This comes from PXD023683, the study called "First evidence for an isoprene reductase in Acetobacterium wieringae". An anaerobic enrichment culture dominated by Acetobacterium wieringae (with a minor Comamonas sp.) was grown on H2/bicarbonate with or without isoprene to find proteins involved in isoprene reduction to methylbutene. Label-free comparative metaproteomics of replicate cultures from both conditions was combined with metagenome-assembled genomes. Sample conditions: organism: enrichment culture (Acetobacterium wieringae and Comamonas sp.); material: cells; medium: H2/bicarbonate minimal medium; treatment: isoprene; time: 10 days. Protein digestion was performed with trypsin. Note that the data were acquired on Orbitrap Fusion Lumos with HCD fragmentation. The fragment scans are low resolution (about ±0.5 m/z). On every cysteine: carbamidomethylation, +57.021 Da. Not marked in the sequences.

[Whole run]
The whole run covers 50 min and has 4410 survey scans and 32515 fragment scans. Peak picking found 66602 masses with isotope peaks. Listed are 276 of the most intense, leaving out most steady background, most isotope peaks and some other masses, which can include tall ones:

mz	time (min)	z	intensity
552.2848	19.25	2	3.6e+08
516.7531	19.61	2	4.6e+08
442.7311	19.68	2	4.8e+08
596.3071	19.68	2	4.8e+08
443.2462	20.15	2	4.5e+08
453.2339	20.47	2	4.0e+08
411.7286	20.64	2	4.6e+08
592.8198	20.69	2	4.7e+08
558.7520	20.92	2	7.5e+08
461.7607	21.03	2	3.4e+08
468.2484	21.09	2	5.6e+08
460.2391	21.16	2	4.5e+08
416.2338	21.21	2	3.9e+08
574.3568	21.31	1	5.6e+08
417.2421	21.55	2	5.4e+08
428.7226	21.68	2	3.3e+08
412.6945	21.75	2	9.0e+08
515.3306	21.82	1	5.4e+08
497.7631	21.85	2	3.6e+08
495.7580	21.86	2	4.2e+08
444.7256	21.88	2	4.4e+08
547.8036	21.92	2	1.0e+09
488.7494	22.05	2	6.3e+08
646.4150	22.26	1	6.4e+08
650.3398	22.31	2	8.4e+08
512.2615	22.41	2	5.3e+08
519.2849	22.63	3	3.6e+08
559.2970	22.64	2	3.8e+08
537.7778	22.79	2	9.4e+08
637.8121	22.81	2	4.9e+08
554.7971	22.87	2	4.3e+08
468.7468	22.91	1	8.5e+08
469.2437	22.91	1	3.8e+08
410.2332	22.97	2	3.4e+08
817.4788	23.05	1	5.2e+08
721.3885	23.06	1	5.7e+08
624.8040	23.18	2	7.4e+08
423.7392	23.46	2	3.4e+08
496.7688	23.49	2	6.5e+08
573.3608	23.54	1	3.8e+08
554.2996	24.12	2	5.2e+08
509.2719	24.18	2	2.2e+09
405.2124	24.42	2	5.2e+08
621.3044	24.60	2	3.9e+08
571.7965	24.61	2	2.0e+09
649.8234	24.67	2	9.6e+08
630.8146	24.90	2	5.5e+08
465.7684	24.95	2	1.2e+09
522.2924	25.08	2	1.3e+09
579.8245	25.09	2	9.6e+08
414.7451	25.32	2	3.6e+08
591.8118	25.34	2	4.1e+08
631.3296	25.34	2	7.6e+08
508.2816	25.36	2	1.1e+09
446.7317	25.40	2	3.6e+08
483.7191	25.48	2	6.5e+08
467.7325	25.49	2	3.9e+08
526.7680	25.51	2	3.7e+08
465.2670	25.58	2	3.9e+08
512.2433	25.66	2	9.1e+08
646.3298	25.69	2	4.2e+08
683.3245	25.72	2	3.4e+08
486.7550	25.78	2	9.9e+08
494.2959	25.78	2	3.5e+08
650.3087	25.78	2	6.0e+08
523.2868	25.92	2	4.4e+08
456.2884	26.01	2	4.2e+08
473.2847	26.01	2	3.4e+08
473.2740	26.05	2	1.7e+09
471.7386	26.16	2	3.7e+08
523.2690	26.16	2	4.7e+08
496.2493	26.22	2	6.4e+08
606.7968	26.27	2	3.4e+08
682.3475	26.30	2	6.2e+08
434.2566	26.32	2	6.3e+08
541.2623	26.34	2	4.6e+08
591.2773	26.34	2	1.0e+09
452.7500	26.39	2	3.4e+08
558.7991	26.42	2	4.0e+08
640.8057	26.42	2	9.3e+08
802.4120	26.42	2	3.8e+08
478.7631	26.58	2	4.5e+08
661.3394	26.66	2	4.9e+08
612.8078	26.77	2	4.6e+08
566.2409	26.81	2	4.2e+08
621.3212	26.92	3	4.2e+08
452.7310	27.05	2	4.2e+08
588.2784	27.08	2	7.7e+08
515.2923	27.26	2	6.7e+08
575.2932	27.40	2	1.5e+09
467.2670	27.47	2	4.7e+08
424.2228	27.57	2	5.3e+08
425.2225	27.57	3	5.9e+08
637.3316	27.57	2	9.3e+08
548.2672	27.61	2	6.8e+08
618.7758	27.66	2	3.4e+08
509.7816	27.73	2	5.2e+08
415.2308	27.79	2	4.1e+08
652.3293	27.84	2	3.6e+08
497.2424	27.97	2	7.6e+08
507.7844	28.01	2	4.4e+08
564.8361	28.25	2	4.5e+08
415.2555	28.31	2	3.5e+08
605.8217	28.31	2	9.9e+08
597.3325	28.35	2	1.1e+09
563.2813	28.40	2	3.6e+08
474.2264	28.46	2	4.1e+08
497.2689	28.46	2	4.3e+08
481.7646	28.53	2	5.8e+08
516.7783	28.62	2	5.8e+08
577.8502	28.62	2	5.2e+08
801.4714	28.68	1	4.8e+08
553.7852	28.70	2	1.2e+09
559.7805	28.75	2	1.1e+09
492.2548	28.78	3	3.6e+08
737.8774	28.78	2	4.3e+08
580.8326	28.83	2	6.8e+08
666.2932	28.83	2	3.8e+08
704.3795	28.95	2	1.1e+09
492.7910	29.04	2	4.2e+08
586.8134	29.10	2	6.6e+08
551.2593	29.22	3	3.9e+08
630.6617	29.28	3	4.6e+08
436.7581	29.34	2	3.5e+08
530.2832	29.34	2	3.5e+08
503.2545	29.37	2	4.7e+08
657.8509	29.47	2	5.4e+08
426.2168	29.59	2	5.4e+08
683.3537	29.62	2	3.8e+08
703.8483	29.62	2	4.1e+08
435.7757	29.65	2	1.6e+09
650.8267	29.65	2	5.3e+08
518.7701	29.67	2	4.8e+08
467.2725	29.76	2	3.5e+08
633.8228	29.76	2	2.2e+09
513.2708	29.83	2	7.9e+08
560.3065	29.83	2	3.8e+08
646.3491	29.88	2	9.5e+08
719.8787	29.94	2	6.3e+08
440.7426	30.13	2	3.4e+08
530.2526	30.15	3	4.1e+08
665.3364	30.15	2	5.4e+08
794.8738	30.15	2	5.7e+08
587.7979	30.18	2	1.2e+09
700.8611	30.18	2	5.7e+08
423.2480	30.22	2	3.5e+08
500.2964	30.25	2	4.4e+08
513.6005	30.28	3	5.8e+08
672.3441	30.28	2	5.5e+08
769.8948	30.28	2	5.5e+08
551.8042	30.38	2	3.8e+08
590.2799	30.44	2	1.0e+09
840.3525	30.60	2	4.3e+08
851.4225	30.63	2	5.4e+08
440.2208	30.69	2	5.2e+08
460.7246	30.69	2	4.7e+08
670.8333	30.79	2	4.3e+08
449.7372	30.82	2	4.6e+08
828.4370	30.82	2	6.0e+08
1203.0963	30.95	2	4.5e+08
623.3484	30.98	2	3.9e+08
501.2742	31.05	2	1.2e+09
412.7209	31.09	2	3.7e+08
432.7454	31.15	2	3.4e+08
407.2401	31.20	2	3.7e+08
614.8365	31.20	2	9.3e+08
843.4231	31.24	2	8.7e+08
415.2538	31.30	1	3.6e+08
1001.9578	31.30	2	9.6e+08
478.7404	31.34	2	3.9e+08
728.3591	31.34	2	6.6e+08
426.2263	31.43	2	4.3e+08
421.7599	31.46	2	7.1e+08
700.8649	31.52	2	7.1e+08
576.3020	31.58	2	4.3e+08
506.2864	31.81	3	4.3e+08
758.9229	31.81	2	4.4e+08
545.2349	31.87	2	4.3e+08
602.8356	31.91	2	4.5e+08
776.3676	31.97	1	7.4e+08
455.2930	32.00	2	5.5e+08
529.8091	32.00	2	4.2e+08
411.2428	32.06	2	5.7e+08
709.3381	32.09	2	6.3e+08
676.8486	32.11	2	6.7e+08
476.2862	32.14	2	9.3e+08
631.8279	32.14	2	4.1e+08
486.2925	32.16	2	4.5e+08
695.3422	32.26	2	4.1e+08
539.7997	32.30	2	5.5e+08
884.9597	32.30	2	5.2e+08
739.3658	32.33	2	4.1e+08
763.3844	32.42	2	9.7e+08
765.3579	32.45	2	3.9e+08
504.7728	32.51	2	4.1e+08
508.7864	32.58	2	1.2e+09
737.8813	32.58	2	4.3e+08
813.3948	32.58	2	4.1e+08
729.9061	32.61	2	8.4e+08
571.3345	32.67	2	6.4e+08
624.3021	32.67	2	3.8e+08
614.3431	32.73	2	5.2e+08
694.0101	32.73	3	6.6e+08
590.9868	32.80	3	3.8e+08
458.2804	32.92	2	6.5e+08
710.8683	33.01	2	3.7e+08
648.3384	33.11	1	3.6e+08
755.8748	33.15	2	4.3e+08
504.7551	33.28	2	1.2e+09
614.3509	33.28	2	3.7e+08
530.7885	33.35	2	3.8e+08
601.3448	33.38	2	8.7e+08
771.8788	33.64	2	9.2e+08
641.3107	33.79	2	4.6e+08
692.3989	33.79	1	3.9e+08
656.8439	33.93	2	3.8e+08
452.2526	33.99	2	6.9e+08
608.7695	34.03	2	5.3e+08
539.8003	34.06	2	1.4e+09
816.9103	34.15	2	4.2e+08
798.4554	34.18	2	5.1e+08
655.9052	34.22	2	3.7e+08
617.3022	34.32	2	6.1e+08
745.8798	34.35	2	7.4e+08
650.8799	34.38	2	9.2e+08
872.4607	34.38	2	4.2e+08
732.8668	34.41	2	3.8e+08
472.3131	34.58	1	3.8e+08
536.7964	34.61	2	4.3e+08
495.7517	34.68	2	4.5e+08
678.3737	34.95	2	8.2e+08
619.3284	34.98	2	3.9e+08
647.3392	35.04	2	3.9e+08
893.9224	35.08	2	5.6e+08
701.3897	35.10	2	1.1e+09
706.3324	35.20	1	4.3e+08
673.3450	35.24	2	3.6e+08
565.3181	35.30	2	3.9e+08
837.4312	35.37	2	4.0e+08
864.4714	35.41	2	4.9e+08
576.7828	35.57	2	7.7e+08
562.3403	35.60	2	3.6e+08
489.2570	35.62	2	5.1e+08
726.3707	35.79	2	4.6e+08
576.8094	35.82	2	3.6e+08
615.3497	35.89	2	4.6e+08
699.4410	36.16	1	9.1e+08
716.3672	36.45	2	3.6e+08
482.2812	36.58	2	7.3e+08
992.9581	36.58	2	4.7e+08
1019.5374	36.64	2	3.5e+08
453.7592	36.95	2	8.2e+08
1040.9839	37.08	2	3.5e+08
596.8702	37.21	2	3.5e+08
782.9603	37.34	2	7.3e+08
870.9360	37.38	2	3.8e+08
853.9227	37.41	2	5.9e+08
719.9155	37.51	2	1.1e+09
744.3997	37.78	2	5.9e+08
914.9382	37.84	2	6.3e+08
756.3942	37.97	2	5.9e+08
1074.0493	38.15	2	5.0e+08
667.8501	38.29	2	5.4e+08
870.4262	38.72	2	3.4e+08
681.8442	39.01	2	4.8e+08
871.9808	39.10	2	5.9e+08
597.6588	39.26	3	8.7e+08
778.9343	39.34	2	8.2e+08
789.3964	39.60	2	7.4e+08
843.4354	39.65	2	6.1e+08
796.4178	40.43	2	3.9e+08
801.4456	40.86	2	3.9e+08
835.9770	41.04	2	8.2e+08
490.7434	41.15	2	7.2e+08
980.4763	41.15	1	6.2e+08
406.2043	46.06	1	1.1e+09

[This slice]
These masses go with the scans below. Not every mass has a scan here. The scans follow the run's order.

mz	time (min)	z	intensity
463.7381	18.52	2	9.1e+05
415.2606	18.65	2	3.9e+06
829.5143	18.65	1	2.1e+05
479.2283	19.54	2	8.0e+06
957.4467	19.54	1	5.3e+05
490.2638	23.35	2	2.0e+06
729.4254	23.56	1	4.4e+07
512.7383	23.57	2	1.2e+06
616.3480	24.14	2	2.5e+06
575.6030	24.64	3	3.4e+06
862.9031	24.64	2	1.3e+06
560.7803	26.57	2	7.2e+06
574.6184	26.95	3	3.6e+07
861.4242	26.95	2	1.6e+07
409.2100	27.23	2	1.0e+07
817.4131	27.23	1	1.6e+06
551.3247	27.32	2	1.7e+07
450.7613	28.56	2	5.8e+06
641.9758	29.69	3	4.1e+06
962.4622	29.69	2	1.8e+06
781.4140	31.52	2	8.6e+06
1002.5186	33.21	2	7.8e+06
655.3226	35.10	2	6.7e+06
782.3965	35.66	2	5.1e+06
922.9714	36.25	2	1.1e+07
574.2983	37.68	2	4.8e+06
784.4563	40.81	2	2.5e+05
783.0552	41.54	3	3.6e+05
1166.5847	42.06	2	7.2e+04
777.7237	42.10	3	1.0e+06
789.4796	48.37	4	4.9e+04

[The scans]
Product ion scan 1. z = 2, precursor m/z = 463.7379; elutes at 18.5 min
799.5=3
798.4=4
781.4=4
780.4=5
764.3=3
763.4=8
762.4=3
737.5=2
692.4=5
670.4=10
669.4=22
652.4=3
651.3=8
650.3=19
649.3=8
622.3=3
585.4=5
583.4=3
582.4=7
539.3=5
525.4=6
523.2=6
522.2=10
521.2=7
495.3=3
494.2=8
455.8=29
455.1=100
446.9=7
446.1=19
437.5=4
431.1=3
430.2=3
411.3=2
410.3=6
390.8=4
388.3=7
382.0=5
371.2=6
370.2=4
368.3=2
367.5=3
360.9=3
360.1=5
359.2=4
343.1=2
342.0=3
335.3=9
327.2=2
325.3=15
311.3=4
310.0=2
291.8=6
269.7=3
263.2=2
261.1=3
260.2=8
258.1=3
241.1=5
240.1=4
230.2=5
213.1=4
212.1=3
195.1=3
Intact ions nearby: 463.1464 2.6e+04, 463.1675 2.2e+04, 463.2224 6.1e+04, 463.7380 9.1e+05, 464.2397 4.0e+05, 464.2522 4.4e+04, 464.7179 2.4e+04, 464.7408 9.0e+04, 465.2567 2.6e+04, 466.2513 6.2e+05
Best hit: QESGHQLK, near certain
Peaks accounted for:
m/z 260.2: y2
m/z 388.3: y3
m/z 525.4: y4
m/z 582.4: y5
m/z 669.4: y6
m/z 335.3: y6^2
m/z 798.4: y7
m/z 258.1: b2
m/z 539.3: b5
m/z 370.2: y3-H2O
m/z 371.2: y3-NH3
m/z 240.1: b2-H2O
m/z 241.1: b2-NH3
m/z 327.2: b3-H2O
m/z 521.2: b5-H2O
m/z 522.2: b5-NH3
m/z 649.3: b6-H2O
m/z 650.3: b6-NH3
m/z 325.3: b6-H2O^2
m/z 762.4: b7-H2O
m/z 763.4: b7-NH3
m/z 230.2: a2
m/z 455.1: parent-H2O^2
m/z 583.4: y5 M+1
m/z 670.4: y6 M+1
m/z 764.3: b7-NH3 M+1

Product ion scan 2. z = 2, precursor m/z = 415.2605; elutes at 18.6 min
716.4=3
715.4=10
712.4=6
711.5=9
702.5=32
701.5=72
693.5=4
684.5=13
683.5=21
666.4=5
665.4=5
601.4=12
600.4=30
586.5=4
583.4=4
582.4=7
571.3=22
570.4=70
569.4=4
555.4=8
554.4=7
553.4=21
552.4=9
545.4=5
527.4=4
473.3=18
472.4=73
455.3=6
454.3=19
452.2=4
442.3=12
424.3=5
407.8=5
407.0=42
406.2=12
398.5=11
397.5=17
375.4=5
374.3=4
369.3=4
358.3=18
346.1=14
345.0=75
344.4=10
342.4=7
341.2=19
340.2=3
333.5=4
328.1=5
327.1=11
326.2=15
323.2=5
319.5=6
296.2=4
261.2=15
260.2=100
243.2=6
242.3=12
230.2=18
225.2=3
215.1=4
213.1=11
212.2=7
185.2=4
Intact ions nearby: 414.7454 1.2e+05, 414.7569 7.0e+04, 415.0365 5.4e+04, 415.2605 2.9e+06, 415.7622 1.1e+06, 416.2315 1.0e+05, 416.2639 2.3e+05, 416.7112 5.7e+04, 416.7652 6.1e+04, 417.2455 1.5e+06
Best hit: KTKPDLK, near certain
Peaks accounted for:
m/z 260.2: y2
m/z 375.4: y3
m/z 472.4: y4
m/z 600.4: y5
m/z 701.5: y6
m/z 230.2: b2
m/z 358.3: b3
m/z 570.4: b5
m/z 683.5: b6
m/z 242.3: y2-H2O
m/z 454.3: y4-H2O
m/z 582.4: y5-H2O
m/z 212.2: b2-H2O
m/z 213.1: b2-NH3
m/z 340.2: b3-H2O
m/z 341.2: b3-NH3
m/z 552.4: b5-H2O
m/z 553.4: b5-NH3
m/z 665.4: b6-H2O
m/z 406.2: parent-H2O^2
m/z 473.3: y4 M+1
m/z 554.4: b5-NH3 M+1
m/z 571.3: b5 M+1
m/z 601.4: y5 M+1
m/z 702.5: y6 M+1

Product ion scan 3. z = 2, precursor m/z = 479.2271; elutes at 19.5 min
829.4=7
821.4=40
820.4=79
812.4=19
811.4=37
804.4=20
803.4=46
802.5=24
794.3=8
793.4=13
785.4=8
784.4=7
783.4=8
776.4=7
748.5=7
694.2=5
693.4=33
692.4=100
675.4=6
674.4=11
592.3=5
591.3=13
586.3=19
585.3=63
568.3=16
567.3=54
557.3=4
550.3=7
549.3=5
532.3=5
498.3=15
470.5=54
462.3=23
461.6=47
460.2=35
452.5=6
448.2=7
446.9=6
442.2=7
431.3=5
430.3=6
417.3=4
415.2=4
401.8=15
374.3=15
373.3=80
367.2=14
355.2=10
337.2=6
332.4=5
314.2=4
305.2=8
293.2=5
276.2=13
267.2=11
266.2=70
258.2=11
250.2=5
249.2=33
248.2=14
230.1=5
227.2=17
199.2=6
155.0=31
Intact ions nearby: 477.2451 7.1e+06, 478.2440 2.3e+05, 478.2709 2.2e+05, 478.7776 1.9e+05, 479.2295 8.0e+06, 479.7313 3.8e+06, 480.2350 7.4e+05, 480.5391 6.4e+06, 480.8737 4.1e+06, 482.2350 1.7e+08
Best hit: HQTMSPEK, near certain
Peaks accounted for:
m/z 276.2: y2
m/z 373.3: y3
m/z 460.2: y4
m/z 591.3: y5
m/z 692.4: y6
m/z 820.4: y7
m/z 266.2: b2
m/z 367.2: b3
m/z 498.3: b4
m/z 585.3: b5
m/z 811.4: b7
m/z 258.2: y2-H2O
m/z 355.2: y3-H2O
m/z 442.2: y4-H2O
m/z 674.4: y6-H2O
m/z 802.5: y7-H2O
m/z 401.8: y7-H2O^2
m/z 248.2: b2-H2O
m/z 249.2: b2-NH3
m/z 567.3: b5-H2O
m/z 793.4: b7-H2O
m/z 557.3: a5
m/z 783.4: a7
m/z 470.5: parent-H2O^2
m/z 374.3: y3 M+1
m/z 586.3: b5 M+1
m/z 592.3: y5 M+1
m/z 693.4: y6 M+1
m/z 812.4: b7 M+1
m/z 821.4: y7 M+1

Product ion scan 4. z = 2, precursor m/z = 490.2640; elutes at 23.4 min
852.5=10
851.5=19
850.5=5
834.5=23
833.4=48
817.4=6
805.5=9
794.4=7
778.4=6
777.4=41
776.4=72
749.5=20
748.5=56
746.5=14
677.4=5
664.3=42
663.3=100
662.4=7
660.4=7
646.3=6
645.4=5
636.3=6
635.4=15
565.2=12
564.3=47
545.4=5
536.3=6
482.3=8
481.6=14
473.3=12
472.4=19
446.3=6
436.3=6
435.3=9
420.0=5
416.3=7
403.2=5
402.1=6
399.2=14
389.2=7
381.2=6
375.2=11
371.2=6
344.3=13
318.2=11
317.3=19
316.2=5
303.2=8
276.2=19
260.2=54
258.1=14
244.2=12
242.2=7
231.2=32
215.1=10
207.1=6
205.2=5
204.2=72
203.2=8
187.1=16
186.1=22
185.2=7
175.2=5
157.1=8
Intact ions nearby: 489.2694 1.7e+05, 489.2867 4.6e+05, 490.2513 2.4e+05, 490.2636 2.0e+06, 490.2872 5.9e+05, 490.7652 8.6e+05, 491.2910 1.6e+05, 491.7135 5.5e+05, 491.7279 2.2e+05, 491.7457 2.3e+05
Best hit: YRDEVIGK, near certain
Peaks accounted for:
m/z 204.2: y2
m/z 317.3: y3
m/z 416.3: y4
m/z 545.4: y5
m/z 660.4: y6
m/z 435.3: b3
m/z 564.3: b4
m/z 663.3: b5
m/z 776.4: b6
m/z 833.4: b7
m/z 186.1: y2-H2O
m/z 303.2: b2-NH3
m/z 645.4: b5-H2O
m/z 646.3: b5-NH3
m/z 635.4: a5
m/z 805.5: a7
m/z 481.6: parent-H2O^2
m/z 565.2: b4 M+1
m/z 664.3: b5 M+1
m/z 777.4: b6 M+1
m/z 834.5: b7 M+1

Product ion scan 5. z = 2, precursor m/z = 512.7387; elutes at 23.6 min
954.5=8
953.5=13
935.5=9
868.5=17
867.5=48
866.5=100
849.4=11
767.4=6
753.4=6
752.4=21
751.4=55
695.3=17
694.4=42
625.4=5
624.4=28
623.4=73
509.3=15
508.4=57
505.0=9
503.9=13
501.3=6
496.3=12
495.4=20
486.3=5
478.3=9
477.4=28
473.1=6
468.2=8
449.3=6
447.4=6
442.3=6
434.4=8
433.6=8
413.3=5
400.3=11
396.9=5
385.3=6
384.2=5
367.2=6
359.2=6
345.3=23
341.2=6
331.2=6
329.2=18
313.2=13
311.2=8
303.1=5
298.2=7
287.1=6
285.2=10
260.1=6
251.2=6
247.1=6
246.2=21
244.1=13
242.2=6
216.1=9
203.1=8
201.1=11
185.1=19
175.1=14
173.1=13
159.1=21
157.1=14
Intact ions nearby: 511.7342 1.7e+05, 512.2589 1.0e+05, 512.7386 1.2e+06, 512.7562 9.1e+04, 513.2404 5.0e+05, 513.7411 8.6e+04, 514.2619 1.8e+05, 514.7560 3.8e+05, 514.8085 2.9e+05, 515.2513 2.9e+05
Best hit: ASN[Deamidated]GADYVAR, near certain
Peaks accounted for:
m/z 175.1: y1
m/z 345.3: y3
m/z 508.4: y4
m/z 623.4: y5
m/z 694.4: y6
m/z 751.4: y7
m/z 866.5: y8
m/z 953.5: y9
m/z 477.4: y9^2
m/z 159.1: b2
m/z 331.2: b4
m/z 157.1: y1-H2O
m/z 849.4: y8-NH3
m/z 313.2: b4-H2O
m/z 384.2: b5-H2O
m/z 385.3: b5-NH3
m/z 303.1: a4
m/z 246.2: y2 or a3
m/z 503.9: parent-H2O^2
m/z 509.3: y4 M+1
m/z 624.4: y5 M+1
m/z 695.3: y6 M+1
m/z 752.4: y7 M+1
m/z 867.5: y8 M+1
m/z 954.5: y9 M+1

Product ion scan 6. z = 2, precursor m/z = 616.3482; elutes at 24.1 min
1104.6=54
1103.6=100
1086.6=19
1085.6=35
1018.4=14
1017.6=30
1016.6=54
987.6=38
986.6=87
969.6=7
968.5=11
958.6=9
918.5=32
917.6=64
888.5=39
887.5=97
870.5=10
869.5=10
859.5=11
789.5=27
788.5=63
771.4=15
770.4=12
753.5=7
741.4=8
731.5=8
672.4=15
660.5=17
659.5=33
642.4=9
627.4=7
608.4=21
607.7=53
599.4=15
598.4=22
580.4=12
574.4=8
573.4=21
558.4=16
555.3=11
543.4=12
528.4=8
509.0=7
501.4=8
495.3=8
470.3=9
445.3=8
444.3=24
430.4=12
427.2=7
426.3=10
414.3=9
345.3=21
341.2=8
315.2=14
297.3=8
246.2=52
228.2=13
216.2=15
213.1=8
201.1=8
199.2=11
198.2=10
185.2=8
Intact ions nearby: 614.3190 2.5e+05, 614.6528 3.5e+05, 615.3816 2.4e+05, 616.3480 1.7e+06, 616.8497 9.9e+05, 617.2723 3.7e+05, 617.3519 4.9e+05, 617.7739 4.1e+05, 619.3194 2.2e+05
Best hit: KSVEETGGVVVK, near certain
Peaks accounted for:
m/z 246.2: y2
m/z 345.3: y3
m/z 501.4: y5
m/z 558.4: y6
m/z 659.5: y7
m/z 788.5: y8
m/z 917.6: y9
m/z 1016.6: y10
m/z 509.0: y10^2
m/z 1103.6: y11
m/z 216.2: b2
m/z 315.2: b3
m/z 573.4: b5
m/z 731.5: b7
m/z 887.5: b9
m/z 986.6: b10
m/z 1085.6: b11
m/z 228.2: y2-H2O
m/z 198.2: b2-H2O
m/z 199.2: b2-NH3
m/z 297.3: b3-H2O
m/z 426.3: b4-H2O
m/z 555.3: b5-H2O
m/z 770.4: b8-H2O
m/z 771.4: b8-NH3
m/z 869.5: b9-H2O
m/z 968.5: b10-H2O
m/z 859.5: a9
m/z 958.6: a10
m/z 444.3: b4 or y4
m/z 543.4: b11^2 or y11-H2O^2
m/z 607.7: parent-H2O^2
m/z 574.4: b5 M+1
m/z 660.5: y7 M+1
m/z 789.5: y8 M+1
m/z 888.5: b9 M+1
m/z 918.5: y9 M+1
m/z 987.6: b10 M+1
m/z 1017.6: y10 M+1
m/z 1104.6: y11 M+1

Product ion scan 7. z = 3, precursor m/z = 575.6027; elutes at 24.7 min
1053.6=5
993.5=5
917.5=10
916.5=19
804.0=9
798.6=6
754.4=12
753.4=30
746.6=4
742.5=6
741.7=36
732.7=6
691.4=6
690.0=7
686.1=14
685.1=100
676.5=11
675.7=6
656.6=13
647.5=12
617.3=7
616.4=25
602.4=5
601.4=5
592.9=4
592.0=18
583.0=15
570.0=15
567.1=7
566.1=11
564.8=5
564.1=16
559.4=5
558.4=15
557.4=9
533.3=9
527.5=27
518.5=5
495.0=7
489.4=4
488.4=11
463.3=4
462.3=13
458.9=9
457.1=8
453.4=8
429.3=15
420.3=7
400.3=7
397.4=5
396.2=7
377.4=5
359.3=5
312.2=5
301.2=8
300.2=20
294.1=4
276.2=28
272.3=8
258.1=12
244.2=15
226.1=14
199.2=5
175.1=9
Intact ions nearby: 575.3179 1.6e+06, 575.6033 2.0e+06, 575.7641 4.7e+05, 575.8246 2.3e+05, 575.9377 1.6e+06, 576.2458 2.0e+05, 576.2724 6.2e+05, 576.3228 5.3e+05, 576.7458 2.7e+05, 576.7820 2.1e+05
Best hit: ENLGEEHYHQEALR, near certain
Peaks accounted for:
m/z 175.1: y1
m/z 359.3: y3
m/z 488.4: y4
m/z 616.4: y5
m/z 753.4: y6
m/z 377.4: y6^2
m/z 916.5: y7
m/z 458.9: y7^2
m/z 1053.6: y8
m/z 527.5: y8^2
m/z 592.0: y9^2
m/z 656.6: y10^2
m/z 685.1: y11^2
m/z 741.7: y12^2
m/z 798.6: y13^2
m/z 244.2: b2
m/z 583.0: y9-H2O^2
m/z 647.5: y10-H2O^2
m/z 226.1: b2-H2O
m/z 489.4: y4 M+1
m/z 617.3: y5 M+1
m/z 754.4: y6 M+1
m/z 917.5: y7 M+1

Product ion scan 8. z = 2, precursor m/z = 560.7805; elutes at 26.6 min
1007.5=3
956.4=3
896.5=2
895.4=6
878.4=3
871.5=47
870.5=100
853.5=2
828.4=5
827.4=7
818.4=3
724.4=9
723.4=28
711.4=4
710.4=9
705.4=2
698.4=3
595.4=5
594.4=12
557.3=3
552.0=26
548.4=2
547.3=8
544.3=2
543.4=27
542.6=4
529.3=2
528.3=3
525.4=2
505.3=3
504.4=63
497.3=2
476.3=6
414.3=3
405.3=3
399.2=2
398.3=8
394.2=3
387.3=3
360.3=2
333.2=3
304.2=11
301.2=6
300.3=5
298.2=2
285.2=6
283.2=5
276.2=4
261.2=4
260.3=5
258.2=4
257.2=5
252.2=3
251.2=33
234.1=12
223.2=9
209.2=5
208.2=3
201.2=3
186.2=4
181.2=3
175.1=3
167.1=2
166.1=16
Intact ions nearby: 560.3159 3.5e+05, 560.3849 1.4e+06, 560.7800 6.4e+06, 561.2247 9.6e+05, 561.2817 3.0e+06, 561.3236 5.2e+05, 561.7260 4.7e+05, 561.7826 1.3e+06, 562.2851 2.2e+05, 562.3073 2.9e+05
Best hit: IHFEGAQYR, very likely
Peaks accounted for:
m/z 175.1: y1
m/z 594.4: y5
m/z 723.4: y6
m/z 870.5: y7
m/z 1007.5: y8
m/z 504.4: y8^2
m/z 251.2: b2
m/z 398.3: b3
m/z 705.4: y6-H2O
m/z 853.5: y7-NH3
m/z 234.1: b2-NH3
m/z 223.2: a2
m/z 552.0: parent-H2O^2
m/z 399.2: b3 M+1
m/z 595.4: y5 M+1
m/z 724.4: y6 M+1
m/z 871.5: y7 M+1

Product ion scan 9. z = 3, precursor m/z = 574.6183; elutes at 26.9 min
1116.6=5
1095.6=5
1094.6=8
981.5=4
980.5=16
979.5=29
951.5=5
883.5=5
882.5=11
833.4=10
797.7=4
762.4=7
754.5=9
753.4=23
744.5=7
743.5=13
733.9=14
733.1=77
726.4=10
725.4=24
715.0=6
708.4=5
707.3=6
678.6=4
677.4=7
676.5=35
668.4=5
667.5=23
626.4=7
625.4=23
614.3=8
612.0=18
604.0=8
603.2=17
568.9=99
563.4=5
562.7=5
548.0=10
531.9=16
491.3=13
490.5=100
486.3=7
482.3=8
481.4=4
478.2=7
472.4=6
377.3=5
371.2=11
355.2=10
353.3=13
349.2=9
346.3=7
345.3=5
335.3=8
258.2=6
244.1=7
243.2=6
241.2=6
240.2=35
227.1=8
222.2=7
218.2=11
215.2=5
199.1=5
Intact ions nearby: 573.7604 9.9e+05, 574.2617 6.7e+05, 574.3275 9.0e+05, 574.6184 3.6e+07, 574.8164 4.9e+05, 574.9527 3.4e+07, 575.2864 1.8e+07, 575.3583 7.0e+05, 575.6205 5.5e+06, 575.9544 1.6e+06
Best hit: EKLEQDPEKFEMAK, near certain
Peaks accounted for:
m/z 218.2: y2
m/z 349.2: y3
m/z 478.2: y4
m/z 625.4: y5
m/z 753.4: y6
m/z 377.3: y6^2
m/z 882.5: y7
m/z 979.5: y8
m/z 490.5: y8^2
m/z 1094.6: y9
m/z 548.0: y9^2
m/z 612.0: y10^2
m/z 676.5: y11^2
m/z 733.1: y12^2
m/z 531.9: y13^3
m/z 258.2: b2
m/z 371.2: b3
m/z 743.5: b6
m/z 481.4: y8-H2O^2
m/z 667.5: y11-H2O^2
m/z 353.3: b3-H2O
m/z 482.3: b4-H2O
m/z 725.4: b6-H2O
m/z 951.5: b8-H2O
m/z 568.9: parent-H2O^3
m/z 626.4: y5 M+1
m/z 744.5: b6 M+1
m/z 754.5: y6 M+1
m/z 883.5: y7 M+1
m/z 980.5: y8 M+1
m/z 1095.6: y9 M+1

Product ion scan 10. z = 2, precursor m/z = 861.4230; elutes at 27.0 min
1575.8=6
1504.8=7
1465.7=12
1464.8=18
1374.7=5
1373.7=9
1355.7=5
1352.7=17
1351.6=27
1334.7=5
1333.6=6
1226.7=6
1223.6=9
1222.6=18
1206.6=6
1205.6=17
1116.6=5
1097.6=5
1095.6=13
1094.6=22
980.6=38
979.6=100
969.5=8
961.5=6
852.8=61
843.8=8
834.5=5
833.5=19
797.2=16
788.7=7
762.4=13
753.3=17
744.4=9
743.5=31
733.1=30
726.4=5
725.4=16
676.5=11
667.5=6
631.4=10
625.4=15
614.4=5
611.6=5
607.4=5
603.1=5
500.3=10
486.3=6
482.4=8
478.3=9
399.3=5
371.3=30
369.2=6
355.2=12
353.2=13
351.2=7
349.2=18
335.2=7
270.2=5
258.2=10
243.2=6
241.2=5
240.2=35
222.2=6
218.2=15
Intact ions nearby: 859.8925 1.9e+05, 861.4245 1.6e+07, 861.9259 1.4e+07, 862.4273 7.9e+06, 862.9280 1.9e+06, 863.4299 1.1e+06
The same neutral mass as scan 9, at another charge and at about the same time. Recurring here: scan 9's y3, y4, y5, y6, y8, y9, y11^2 and y12^2.
Best hit: EKLEQDPEKFEMAK, near certain
Peaks accounted for:
m/z 218.2: y2
m/z 349.2: y3
m/z 478.3: y4
m/z 625.4: y5
m/z 753.3: y6
m/z 979.6: y8
m/z 1094.6: y9
m/z 1222.6: y10
m/z 1351.6: y11
m/z 676.5: y11^2
m/z 1464.8: y12
m/z 733.1: y12^2
m/z 797.2: y13^2
m/z 258.2: b2
m/z 371.3: b3
m/z 500.3: b4
m/z 743.5: b6
m/z 969.5: b8
m/z 1097.6: b9
m/z 1373.7: b11
m/z 1504.8: b12
m/z 607.4: y5-H2O
m/z 961.5: y8-H2O
m/z 1205.6: y10-NH3
m/z 1333.6: y11-H2O
m/z 667.5: y11-H2O^2
m/z 240.2: b2-H2O
m/z 353.2: b3-H2O
m/z 482.4: b4-H2O
m/z 725.4: b6-H2O
m/z 1226.7: b10-H2O
m/z 1355.7: b11-H2O
m/z 852.8: parent-H2O^2
m/z 744.4: b6 M+1
m/z 980.6: y8 M+1
m/z 1095.6: y9 M+1
m/z 1206.6: y10-NH3 M+1
m/z 1223.6: y10 M+1
m/z 1352.7: y11 M+1
m/z 1374.7: b11 M+1
m/z 1465.7: y12 M+1

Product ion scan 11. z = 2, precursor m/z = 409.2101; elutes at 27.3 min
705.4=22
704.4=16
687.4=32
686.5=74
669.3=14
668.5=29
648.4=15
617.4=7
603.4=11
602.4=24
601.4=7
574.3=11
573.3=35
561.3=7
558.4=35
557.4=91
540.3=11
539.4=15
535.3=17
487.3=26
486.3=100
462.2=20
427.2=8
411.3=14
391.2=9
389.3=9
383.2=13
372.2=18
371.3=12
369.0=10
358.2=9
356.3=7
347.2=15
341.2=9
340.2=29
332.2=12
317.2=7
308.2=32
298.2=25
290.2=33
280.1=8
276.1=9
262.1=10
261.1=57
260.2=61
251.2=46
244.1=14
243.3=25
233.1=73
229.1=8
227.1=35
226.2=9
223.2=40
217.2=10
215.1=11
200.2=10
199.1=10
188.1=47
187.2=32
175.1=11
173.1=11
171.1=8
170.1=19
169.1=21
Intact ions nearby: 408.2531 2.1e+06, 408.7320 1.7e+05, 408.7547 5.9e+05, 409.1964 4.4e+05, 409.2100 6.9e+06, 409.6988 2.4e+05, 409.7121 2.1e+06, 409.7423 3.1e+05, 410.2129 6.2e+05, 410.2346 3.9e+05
Best hit: MEAPELK, near certain
Peaks accounted for:
m/z 260.2: y2
m/z 389.3: y3
m/z 486.3: y4
m/z 557.4: y5
m/z 686.5: y6
m/z 332.2: b3
m/z 371.3: y3-H2O
m/z 372.2: y3-NH3
m/z 539.4: y5-H2O
m/z 411.3: b4-H2O
m/z 233.1: a2
m/z 243.3: y2-NH3 or b2-H2O
m/z 487.3: y4 M+1
m/z 687.4: y6 M+1

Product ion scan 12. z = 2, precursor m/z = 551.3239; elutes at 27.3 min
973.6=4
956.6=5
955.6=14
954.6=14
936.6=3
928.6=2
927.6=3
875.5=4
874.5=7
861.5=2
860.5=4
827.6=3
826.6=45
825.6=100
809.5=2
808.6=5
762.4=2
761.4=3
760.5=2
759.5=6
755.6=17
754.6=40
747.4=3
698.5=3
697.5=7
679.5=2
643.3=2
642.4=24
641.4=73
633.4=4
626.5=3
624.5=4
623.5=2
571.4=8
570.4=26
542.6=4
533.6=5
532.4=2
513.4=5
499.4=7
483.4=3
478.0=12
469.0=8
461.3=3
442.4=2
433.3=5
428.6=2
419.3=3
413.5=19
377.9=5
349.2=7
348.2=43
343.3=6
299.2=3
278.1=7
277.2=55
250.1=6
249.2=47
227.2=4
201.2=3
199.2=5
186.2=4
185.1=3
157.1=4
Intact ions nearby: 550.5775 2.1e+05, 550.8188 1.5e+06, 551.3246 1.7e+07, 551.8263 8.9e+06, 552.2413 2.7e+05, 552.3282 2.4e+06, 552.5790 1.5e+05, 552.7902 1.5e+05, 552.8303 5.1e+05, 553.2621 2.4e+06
Best hit: FEALAARPVK, near certain
Peaks accounted for:
m/z 343.3: y3
m/z 499.4: y4
m/z 570.4: y5
m/z 641.4: y6
m/z 754.6: y7
m/z 825.6: y8
m/z 413.5: y8^2
m/z 954.6: y9
m/z 478.0: y9^2
m/z 277.2: b2
m/z 348.2: b3
m/z 461.3: b4
m/z 532.4: b5
m/z 759.5: b7
m/z 955.6: b9
m/z 623.5: y6-H2O
m/z 624.5: y6-NH3
m/z 808.6: y8-NH3
m/z 936.6: y9-H2O
m/z 469.0: y9-H2O^2
m/z 249.2: a2
m/z 433.3: a4
m/z 927.6: a9
m/z 571.4: y5 M+1
m/z 642.4: y6 M+1
m/z 755.6: y7 M+1
m/z 760.5: b7 M+1
m/z 809.5: y8-NH3 M+1
m/z 826.6: y8 M+1
m/z 956.6: b9 M+1

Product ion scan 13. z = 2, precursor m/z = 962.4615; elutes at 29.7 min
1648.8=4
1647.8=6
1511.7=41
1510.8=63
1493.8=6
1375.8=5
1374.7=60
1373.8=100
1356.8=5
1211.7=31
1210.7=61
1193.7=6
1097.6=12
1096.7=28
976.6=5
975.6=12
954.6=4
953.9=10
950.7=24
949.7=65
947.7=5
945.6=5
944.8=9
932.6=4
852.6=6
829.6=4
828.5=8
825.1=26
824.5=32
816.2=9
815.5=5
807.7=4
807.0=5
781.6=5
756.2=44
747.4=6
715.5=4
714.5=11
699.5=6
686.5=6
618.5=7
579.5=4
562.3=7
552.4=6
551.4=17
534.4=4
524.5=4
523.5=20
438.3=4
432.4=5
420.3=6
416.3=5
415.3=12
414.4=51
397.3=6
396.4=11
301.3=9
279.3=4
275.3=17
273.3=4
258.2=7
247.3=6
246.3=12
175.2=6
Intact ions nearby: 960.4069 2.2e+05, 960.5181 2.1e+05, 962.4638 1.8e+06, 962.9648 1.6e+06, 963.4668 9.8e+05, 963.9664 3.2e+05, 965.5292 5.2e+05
Best hit: YIHHYNFPAYSVGEAR, near certain
Peaks accounted for:
m/z 175.2: y1
m/z 246.3: y2
m/z 432.4: y4
m/z 618.5: y6
m/z 781.6: y7
m/z 852.6: y8
m/z 949.7: y9
m/z 1096.7: y10
m/z 1210.7: y11
m/z 1373.8: y12
m/z 1510.8: y13
m/z 756.2: y13^2
m/z 1647.8: y14
m/z 824.5: y14^2
m/z 414.4: b3
m/z 551.4: b4
m/z 714.5: b5
m/z 828.5: b6
m/z 975.6: b7
m/z 932.6: y9-NH3
m/z 1193.7: y11-NH3
m/z 1356.8: y12-NH3
m/z 1493.8: y13-NH3
m/z 815.5: y14-H2O^2
m/z 396.4: b3-H2O
m/z 534.4: b4-NH3
m/z 523.5: a4
m/z 686.5: a5
m/z 947.7: a7
m/z 953.9: parent-H2O^2
m/z 552.4: b4 M+1
m/z 715.5: b5 M+1
m/z 829.6: b6 M+1
m/z 950.7: y9 M+1
m/z 976.6: b7 M+1
m/z 1097.6: y10 M+1
m/z 1211.7: y11 M+1
m/z 1374.7: y12 M+1
m/z 1511.7: y13 M+1
m/z 1648.8: y14 M+1

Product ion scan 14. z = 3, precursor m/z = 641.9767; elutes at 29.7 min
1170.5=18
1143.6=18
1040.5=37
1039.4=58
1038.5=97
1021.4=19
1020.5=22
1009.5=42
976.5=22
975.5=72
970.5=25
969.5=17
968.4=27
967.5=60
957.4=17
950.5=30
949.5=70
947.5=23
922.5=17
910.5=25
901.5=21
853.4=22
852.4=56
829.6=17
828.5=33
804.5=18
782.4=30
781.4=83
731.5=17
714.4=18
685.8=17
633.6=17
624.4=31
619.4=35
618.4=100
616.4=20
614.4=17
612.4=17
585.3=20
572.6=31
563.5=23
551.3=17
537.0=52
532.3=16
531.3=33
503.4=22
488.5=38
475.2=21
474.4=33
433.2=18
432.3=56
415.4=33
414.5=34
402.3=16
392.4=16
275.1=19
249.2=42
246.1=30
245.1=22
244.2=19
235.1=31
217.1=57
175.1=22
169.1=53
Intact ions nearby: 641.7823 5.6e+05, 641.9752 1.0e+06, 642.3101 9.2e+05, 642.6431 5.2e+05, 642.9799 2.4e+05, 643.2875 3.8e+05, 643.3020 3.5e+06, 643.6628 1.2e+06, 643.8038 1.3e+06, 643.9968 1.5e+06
Same neutral mass as scan 13, in a different charge state and at about the same time. Shared peaks include scan 13's b7, y1, y2, y4, y6, y7, y8 and y9.
Best hit: YIHHYNFPAYSVGEAR, near certain
Peaks accounted for:
m/z 175.1: y1
m/z 246.1: y2
m/z 432.3: y4
m/z 531.3: y5
m/z 618.4: y6
m/z 781.4: y7
m/z 852.4: y8
m/z 949.5: y9
m/z 551.3: b4
m/z 714.4: b5
m/z 828.5: b6
m/z 975.5: b7
m/z 488.5: b7^2
m/z 537.0: b8^2
m/z 1143.6: b9
m/z 572.6: b9^2
m/z 957.4: b7-H2O
m/z 563.5: b9-H2O^2
m/z 249.2: a2
m/z 947.5: a7
m/z 433.2: y4 M+1
m/z 619.4: y6 M+1
m/z 782.4: y7 M+1
m/z 829.6: b6 M+1
m/z 853.4: y8 M+1
m/z 950.5: y9 M+1
m/z 976.5: b7 M+1

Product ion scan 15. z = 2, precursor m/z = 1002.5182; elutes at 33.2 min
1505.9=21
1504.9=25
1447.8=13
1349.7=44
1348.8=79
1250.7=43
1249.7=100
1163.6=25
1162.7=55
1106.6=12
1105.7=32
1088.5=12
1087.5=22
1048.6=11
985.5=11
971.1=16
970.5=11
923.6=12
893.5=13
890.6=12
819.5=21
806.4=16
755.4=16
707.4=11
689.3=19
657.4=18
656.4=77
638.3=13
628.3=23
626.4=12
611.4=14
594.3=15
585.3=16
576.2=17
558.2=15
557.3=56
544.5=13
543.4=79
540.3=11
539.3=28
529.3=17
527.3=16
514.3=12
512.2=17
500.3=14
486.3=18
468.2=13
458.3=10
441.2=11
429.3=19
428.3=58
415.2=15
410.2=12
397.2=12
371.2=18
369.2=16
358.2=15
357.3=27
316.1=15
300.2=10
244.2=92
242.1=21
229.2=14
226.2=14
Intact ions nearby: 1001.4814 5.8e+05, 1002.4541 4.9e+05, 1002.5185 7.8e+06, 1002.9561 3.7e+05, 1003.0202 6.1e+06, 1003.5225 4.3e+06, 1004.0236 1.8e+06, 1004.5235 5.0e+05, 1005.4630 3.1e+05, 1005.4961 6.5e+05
Best hit: AAVEEGVVSGGGTAYIN[Deamidated]AIPK, very likely
Peaks accounted for:
m/z 244.2: y2
m/z 357.3: y3
m/z 428.3: y4
m/z 543.4: y5
m/z 819.5: y7
m/z 890.6: y8
m/z 1048.6: y10
m/z 1105.7: y11
m/z 1162.7: y12
m/z 1249.7: y13
m/z 1348.8: y14
m/z 1447.8: y15
m/z 1504.9: y16
m/z 242.1: b3
m/z 371.2: b4
m/z 500.3: b5
m/z 557.3: b6
m/z 755.4: b8
m/z 226.2: y2-H2O
m/z 410.2: y4-H2O
m/z 539.3: b6-H2O
m/z 638.3: b7-H2O
m/z 529.3: a6
m/z 628.3: a7
m/z 985.5: a12
m/z 656.4: y6 or b7
m/z 429.3: y4 M+1
m/z 540.3: b6-H2O M+1
m/z 544.5: y5 M+1
m/z 558.2: b6 M+1
m/z 1106.6: y11 M+1
m/z 1163.6: y12 M+1
m/z 1250.7: y13 M+1
m/z 1349.7: y14 M+1
m/z 1505.9: y16 M+1

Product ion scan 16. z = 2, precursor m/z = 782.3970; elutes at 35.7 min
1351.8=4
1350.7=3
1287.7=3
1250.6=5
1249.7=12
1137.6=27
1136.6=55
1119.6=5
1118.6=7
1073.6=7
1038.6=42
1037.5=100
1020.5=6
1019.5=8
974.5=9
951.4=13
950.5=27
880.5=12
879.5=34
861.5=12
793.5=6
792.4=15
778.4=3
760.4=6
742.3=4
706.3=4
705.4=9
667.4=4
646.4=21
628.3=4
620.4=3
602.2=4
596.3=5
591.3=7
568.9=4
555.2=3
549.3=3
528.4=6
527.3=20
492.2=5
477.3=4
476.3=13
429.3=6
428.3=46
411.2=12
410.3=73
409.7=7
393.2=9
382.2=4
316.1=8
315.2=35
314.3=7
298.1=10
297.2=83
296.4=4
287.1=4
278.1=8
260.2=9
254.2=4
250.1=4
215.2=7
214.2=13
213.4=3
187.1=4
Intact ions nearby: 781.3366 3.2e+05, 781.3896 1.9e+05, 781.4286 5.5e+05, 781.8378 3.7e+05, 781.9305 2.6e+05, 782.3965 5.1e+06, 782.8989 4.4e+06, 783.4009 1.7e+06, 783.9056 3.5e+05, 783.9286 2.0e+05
Best hit: [Carbamyl]-GITLVSASSNDSELK, very likely
Peaks accounted for:
m/z 260.2: y2
m/z 476.3: y4
m/z 591.3: y5
m/z 705.4: y6
m/z 792.4: y7
m/z 879.5: y8
m/z 950.5: y9
m/z 1037.5: y10
m/z 1136.6: y11
m/z 568.9: y11^2
m/z 1249.7: y12
m/z 1350.7: y13
m/z 214.2: b2
m/z 315.2: b3
m/z 428.3: b4
m/z 527.3: b5
m/z 861.5: y8-H2O
m/z 1019.5: y10-H2O
m/z 1118.6: y11-H2O
m/z 297.2: b3-H2O
m/z 410.3: b4-H2O
m/z 596.3: b6-H2O
m/z 667.4: b7-H2O
m/z 1287.7: b13-NH3
m/z 287.1: a3
m/z 411.2: b4-H2O M+1
m/z 429.3: b4 M+1
m/z 477.3: y4 M+1
m/z 528.4: b5 M+1
m/z 706.3: y6 M+1
m/z 793.5: y7 M+1
m/z 880.5: y8 M+1
m/z 951.4: y9 M+1
m/z 1038.6: y10 M+1
m/z 1137.6: y11 M+1
m/z 1250.6: y12 M+1
m/z 1351.8: y13 M+1

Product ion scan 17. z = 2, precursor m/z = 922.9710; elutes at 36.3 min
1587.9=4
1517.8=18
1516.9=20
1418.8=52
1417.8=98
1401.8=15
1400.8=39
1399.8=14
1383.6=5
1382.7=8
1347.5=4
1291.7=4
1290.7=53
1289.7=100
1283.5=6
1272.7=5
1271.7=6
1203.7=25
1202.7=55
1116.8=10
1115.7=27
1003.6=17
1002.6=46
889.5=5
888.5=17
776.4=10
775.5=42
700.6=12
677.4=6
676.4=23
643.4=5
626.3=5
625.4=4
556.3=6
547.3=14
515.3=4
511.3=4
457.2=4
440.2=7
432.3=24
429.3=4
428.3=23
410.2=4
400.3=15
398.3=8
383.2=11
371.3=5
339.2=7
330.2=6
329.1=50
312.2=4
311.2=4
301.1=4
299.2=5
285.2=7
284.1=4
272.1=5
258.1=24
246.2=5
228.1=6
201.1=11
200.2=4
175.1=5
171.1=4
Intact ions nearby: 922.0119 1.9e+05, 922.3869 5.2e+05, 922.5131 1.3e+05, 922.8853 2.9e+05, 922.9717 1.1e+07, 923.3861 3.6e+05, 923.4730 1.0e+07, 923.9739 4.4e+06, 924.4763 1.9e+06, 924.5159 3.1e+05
Best hit: GAEAVQSSLNIVEDSVAR, near certain
Peaks accounted for:
m/z 175.1: y1
m/z 246.2: y2
m/z 432.3: y4
m/z 547.3: y5
m/z 676.4: y6
m/z 775.5: y7
m/z 888.5: y8
m/z 1002.6: y9
m/z 1115.7: y10
m/z 1202.7: y11
m/z 1289.7: y12
m/z 1417.8: y13
m/z 1516.9: y14
m/z 1587.9: y15
m/z 258.1: b3
m/z 329.1: b4
m/z 428.3: b5
m/z 556.3: b6
m/z 643.4: b7
m/z 228.1: y2-H2O
m/z 1271.7: y12-H2O
m/z 1399.8: y13-H2O
m/z 1400.8: y13-NH3
m/z 700.6: y13-H2O^2
m/z 311.2: b4-H2O
m/z 312.2: b4-NH3
m/z 410.2: b5-H2O
m/z 625.4: b7-H2O
m/z 626.3: b7-NH3
m/z 301.1: a4
m/z 400.3: a5
m/z 429.3: b5 M+1
m/z 677.4: y6 M+1
m/z 776.4: y7 M+1
m/z 889.5: y8 M+1
m/z 1003.6: y9 M+1
m/z 1116.8: y10 M+1
m/z 1203.7: y11 M+1
m/z 1290.7: y12 M+1
m/z 1401.8: y13-NH3 M+1
m/z 1418.8: y13 M+1
m/z 1517.8: y14 M+1

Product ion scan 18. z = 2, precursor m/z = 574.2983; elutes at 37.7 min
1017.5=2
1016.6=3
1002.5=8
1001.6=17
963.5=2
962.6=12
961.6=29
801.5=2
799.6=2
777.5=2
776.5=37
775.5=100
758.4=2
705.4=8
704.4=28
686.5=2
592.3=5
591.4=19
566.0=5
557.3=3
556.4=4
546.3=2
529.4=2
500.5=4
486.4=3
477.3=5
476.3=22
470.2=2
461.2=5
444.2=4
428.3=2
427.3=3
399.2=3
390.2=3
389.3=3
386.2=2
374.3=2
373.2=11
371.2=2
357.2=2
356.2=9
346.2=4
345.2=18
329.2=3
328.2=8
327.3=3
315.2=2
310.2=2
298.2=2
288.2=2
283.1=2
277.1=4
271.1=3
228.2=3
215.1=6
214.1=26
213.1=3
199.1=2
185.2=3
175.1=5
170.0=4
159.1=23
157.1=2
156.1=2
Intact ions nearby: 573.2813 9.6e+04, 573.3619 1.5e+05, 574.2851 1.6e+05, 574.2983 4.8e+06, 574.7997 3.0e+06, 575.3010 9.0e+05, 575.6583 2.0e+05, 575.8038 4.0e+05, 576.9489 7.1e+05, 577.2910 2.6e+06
Best hit: WWALDSTIR, near certain
Peaks accounted for:
m/z 175.1: y1
m/z 288.2: y2
m/z 389.3: y3
m/z 476.3: y4
m/z 591.4: y5
m/z 704.4: y6
m/z 775.5: y7
m/z 961.6: y8
m/z 373.2: b2
m/z 444.2: b3
m/z 557.3: b4
m/z 686.5: y6-H2O
m/z 758.4: y7-NH3
m/z 356.2: b2-NH3
m/z 345.2: a2
m/z 357.2: b2-NH3 M+1
m/z 374.3: b2 M+1
m/z 477.3: y4 M+1
m/z 592.3: y5 M+1
m/z 705.4: y6 M+1
m/z 776.5: y7 M+1
m/z 962.6: y8 M+1

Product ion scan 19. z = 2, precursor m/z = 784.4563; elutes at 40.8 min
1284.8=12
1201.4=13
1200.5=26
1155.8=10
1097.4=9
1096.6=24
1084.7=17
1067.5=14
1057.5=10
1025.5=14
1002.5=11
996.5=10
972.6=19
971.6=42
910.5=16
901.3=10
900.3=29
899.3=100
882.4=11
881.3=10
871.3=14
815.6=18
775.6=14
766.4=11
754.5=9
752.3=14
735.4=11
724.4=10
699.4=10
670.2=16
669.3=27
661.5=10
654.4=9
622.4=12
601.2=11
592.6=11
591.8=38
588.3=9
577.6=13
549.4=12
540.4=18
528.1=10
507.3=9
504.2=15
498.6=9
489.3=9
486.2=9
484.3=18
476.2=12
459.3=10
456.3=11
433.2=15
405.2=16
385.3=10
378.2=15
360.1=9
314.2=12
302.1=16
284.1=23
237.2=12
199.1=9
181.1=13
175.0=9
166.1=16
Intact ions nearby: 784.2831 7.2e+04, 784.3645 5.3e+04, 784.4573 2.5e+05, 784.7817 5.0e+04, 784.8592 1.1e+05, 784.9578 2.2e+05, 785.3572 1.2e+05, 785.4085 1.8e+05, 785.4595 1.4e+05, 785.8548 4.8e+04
Best hit: AVIEAIGVVQEIAGAK, near certain
Peaks accounted for:
m/z 459.3: y5
m/z 588.3: y6
m/z 815.6: y8
m/z 971.6: y10
m/z 1084.7: y11
m/z 1155.8: y12
m/z 1284.8: y13
m/z 284.1: b3
m/z 484.3: b5
m/z 654.4: b7
m/z 385.3: a4
m/z 456.3: a5
m/z 775.6: parent-H2O^2
m/z 972.6: y10 M+1

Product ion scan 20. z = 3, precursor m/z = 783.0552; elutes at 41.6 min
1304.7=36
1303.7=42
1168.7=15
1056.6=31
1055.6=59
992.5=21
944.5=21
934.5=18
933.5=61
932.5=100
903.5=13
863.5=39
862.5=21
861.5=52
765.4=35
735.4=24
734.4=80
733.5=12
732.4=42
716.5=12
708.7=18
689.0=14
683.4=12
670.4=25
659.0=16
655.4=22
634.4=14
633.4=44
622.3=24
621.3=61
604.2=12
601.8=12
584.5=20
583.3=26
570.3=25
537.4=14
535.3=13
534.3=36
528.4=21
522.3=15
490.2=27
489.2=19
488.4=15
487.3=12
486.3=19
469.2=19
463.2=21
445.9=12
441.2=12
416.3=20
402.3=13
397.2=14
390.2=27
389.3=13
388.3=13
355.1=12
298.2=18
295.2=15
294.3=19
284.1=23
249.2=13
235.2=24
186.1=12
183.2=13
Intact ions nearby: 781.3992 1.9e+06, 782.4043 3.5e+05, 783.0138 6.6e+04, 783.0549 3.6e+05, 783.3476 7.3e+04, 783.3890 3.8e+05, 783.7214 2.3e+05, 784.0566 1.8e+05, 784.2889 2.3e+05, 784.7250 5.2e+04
Best hit: TM[Oxidation]KEDLPLEENVAEVVANAMK, near certain
Peaks accounted for:
m/z 463.2: y4
m/z 534.3: y5
m/z 633.4: y6
m/z 732.4: y7
m/z 861.5: y8
m/z 932.5: y9
m/z 249.2: b2
m/z 621.3: b5
m/z 734.4: b6
m/z 416.3: b7^2
m/z 944.5: b8
m/z 537.4: b9^2
m/z 601.8: b10^2
m/z 659.0: b11^2
m/z 708.7: b12^2
m/z 489.2: b4-NH3
m/z 1055.6: b9-H2O
m/z 535.3: y5 M+1
m/z 622.3: b5 M+1
m/z 634.4: y6 M+1
m/z 733.5: y7 M+1
m/z 735.4: b6 M+1
m/z 862.5: y8 M+1
m/z 933.5: y9 M+1
m/z 1056.6: b9-H2O M+1

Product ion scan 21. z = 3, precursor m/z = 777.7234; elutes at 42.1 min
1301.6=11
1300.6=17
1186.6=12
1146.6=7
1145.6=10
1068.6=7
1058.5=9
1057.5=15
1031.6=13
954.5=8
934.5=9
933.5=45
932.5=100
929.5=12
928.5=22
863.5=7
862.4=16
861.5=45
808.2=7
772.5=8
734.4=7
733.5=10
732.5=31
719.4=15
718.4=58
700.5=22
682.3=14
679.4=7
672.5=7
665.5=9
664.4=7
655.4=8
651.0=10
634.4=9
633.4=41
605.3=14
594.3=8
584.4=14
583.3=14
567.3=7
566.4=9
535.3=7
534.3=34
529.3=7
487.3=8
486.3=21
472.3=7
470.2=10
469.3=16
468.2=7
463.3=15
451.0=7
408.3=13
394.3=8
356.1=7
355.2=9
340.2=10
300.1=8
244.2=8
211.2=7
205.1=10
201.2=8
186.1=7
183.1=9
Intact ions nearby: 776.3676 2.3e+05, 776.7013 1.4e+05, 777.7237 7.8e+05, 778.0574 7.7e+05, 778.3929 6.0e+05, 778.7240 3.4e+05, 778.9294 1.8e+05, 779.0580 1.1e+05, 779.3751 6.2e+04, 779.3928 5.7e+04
Relative to scan 20, the neutral mass is about 16.00 Da lighter. Recurring here: that scan's y4, y5, y6, y7, y8 and y9. Shifted by that mass, divided by the ion's charge: that scan's b5 to 605.3, b6 to 718.4, b7^2 to 408.3, b8 to 928.5, b9^2 to 529.3.
Best hit: TMKEDLPLEENVAEVVANAMK, near certain
Peaks accounted for:
m/z 463.3: y4
m/z 534.3: y5
m/z 633.4: y6
m/z 732.5: y7
m/z 861.5: y8
m/z 932.5: y9
m/z 1031.6: y10
m/z 1145.6: y11
m/z 605.3: b5
m/z 718.4: b6
m/z 408.3: b7^2
m/z 928.5: b8
m/z 1057.5: b9
m/z 529.3: b9^2
m/z 1186.6: b10
m/z 1300.6: b11
m/z 651.0: b11^2
m/z 472.3: b4-H2O
m/z 205.1: a2
m/z 700.5: b12^2 or y19^3
m/z 535.3: y5 M+1
m/z 634.4: y6 M+1
m/z 719.4: b6 M+1
m/z 733.5: y7 M+1
m/z 862.4: y8 M+1
m/z 929.5: b8 M+1
m/z 933.5: y9 M+1
m/z 1058.5: b9 M+1
m/z 1146.6: y11 M+1
m/z 1301.6: b11 M+1

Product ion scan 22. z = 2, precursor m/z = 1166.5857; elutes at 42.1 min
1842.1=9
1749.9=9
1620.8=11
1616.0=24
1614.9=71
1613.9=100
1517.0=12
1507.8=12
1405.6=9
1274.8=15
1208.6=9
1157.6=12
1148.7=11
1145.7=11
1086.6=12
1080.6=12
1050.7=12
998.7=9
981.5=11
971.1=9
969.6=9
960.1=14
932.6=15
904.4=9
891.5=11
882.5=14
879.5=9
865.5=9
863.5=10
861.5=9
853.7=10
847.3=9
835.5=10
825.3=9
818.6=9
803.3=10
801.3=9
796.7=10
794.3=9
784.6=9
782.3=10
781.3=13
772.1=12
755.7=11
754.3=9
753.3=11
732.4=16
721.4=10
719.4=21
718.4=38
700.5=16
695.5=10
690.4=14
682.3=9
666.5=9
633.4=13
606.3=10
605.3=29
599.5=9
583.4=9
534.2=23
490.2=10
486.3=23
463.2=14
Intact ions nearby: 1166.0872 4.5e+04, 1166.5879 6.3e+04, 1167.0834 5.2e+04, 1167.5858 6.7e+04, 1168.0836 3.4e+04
Best hit: TMKEDLPLEENVAEVVANAMK selected as M+1, near certain
Peaks accounted for:
m/z 463.2: y4
m/z 534.2: y5
m/z 633.4: y6
m/z 732.4: y7
m/z 861.5: y8
m/z 932.6: y9
m/z 1145.7: y11
m/z 1274.8: y12
m/z 1517.0: y14
m/z 1613.9: y15
m/z 1842.1: y17
m/z 490.2: b4
m/z 605.3: b5
m/z 718.4: b6
m/z 690.4: a6
m/z 700.5: b6-H2O or b12^2
m/z 606.3: b5 M+1
m/z 719.4: b6 M+1
m/z 1614.9: y15 M+1

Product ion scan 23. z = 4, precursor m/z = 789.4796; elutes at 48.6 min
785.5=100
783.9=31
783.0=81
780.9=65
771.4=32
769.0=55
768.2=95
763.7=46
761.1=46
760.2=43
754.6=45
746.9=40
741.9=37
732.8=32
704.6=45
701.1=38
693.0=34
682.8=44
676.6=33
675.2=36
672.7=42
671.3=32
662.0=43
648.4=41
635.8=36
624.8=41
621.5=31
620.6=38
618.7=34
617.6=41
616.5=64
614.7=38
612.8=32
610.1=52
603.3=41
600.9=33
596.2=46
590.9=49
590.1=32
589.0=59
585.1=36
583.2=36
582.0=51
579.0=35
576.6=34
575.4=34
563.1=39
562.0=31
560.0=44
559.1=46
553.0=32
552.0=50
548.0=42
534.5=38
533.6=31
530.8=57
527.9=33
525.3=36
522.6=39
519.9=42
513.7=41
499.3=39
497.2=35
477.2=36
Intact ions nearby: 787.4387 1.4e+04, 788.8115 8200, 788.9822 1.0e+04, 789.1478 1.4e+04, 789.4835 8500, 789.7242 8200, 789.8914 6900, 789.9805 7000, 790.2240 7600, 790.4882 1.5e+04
Best hit: not identified

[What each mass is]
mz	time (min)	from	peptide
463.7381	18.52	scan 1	QESGHQLK
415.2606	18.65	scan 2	KTKPDLK
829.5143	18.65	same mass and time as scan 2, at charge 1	KTKPDLK
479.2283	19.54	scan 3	HQTMSPEK
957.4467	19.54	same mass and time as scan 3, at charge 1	HQTMSPEK
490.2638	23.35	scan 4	YRDEVIGK
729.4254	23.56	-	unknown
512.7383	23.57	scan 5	ASN[Deamidated]GADYVAR
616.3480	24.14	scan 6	KSVEETGGVVVK
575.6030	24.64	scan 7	ENLGEEHYHQEALR
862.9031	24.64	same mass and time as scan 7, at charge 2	ENLGEEHYHQEALR
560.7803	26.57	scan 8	IHFEGAQYR
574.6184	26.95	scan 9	EKLEQDPEKFEMAK
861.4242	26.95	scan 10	EKLEQDPEKFEMAK
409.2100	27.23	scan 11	MEAPELK
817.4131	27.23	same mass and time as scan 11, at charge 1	MEAPELK
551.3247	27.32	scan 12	FEALAARPVK
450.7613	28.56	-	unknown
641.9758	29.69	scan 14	YIHHYNFPAYSVGEAR
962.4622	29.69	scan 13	YIHHYNFPAYSVGEAR
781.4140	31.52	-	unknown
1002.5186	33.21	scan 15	AAVEEGVVSGGGTAYIN[Deamidated]AIPK
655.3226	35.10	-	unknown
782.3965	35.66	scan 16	[Carbamyl]-GITLVSASSNDSELK
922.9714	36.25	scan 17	GAEAVQSSLNIVEDSVAR
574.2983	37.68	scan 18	WWALDSTIR
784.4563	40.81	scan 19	AVIEAIGVVQEIAGAK
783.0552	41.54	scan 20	TM[Oxidation]KEDLPLEENVAEVVANAMK
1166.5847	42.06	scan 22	TMKEDLPLEENVAEVVANAMK selected as M+1
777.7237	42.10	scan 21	TMKEDLPLEENVAEVVANAMK
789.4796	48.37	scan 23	unknown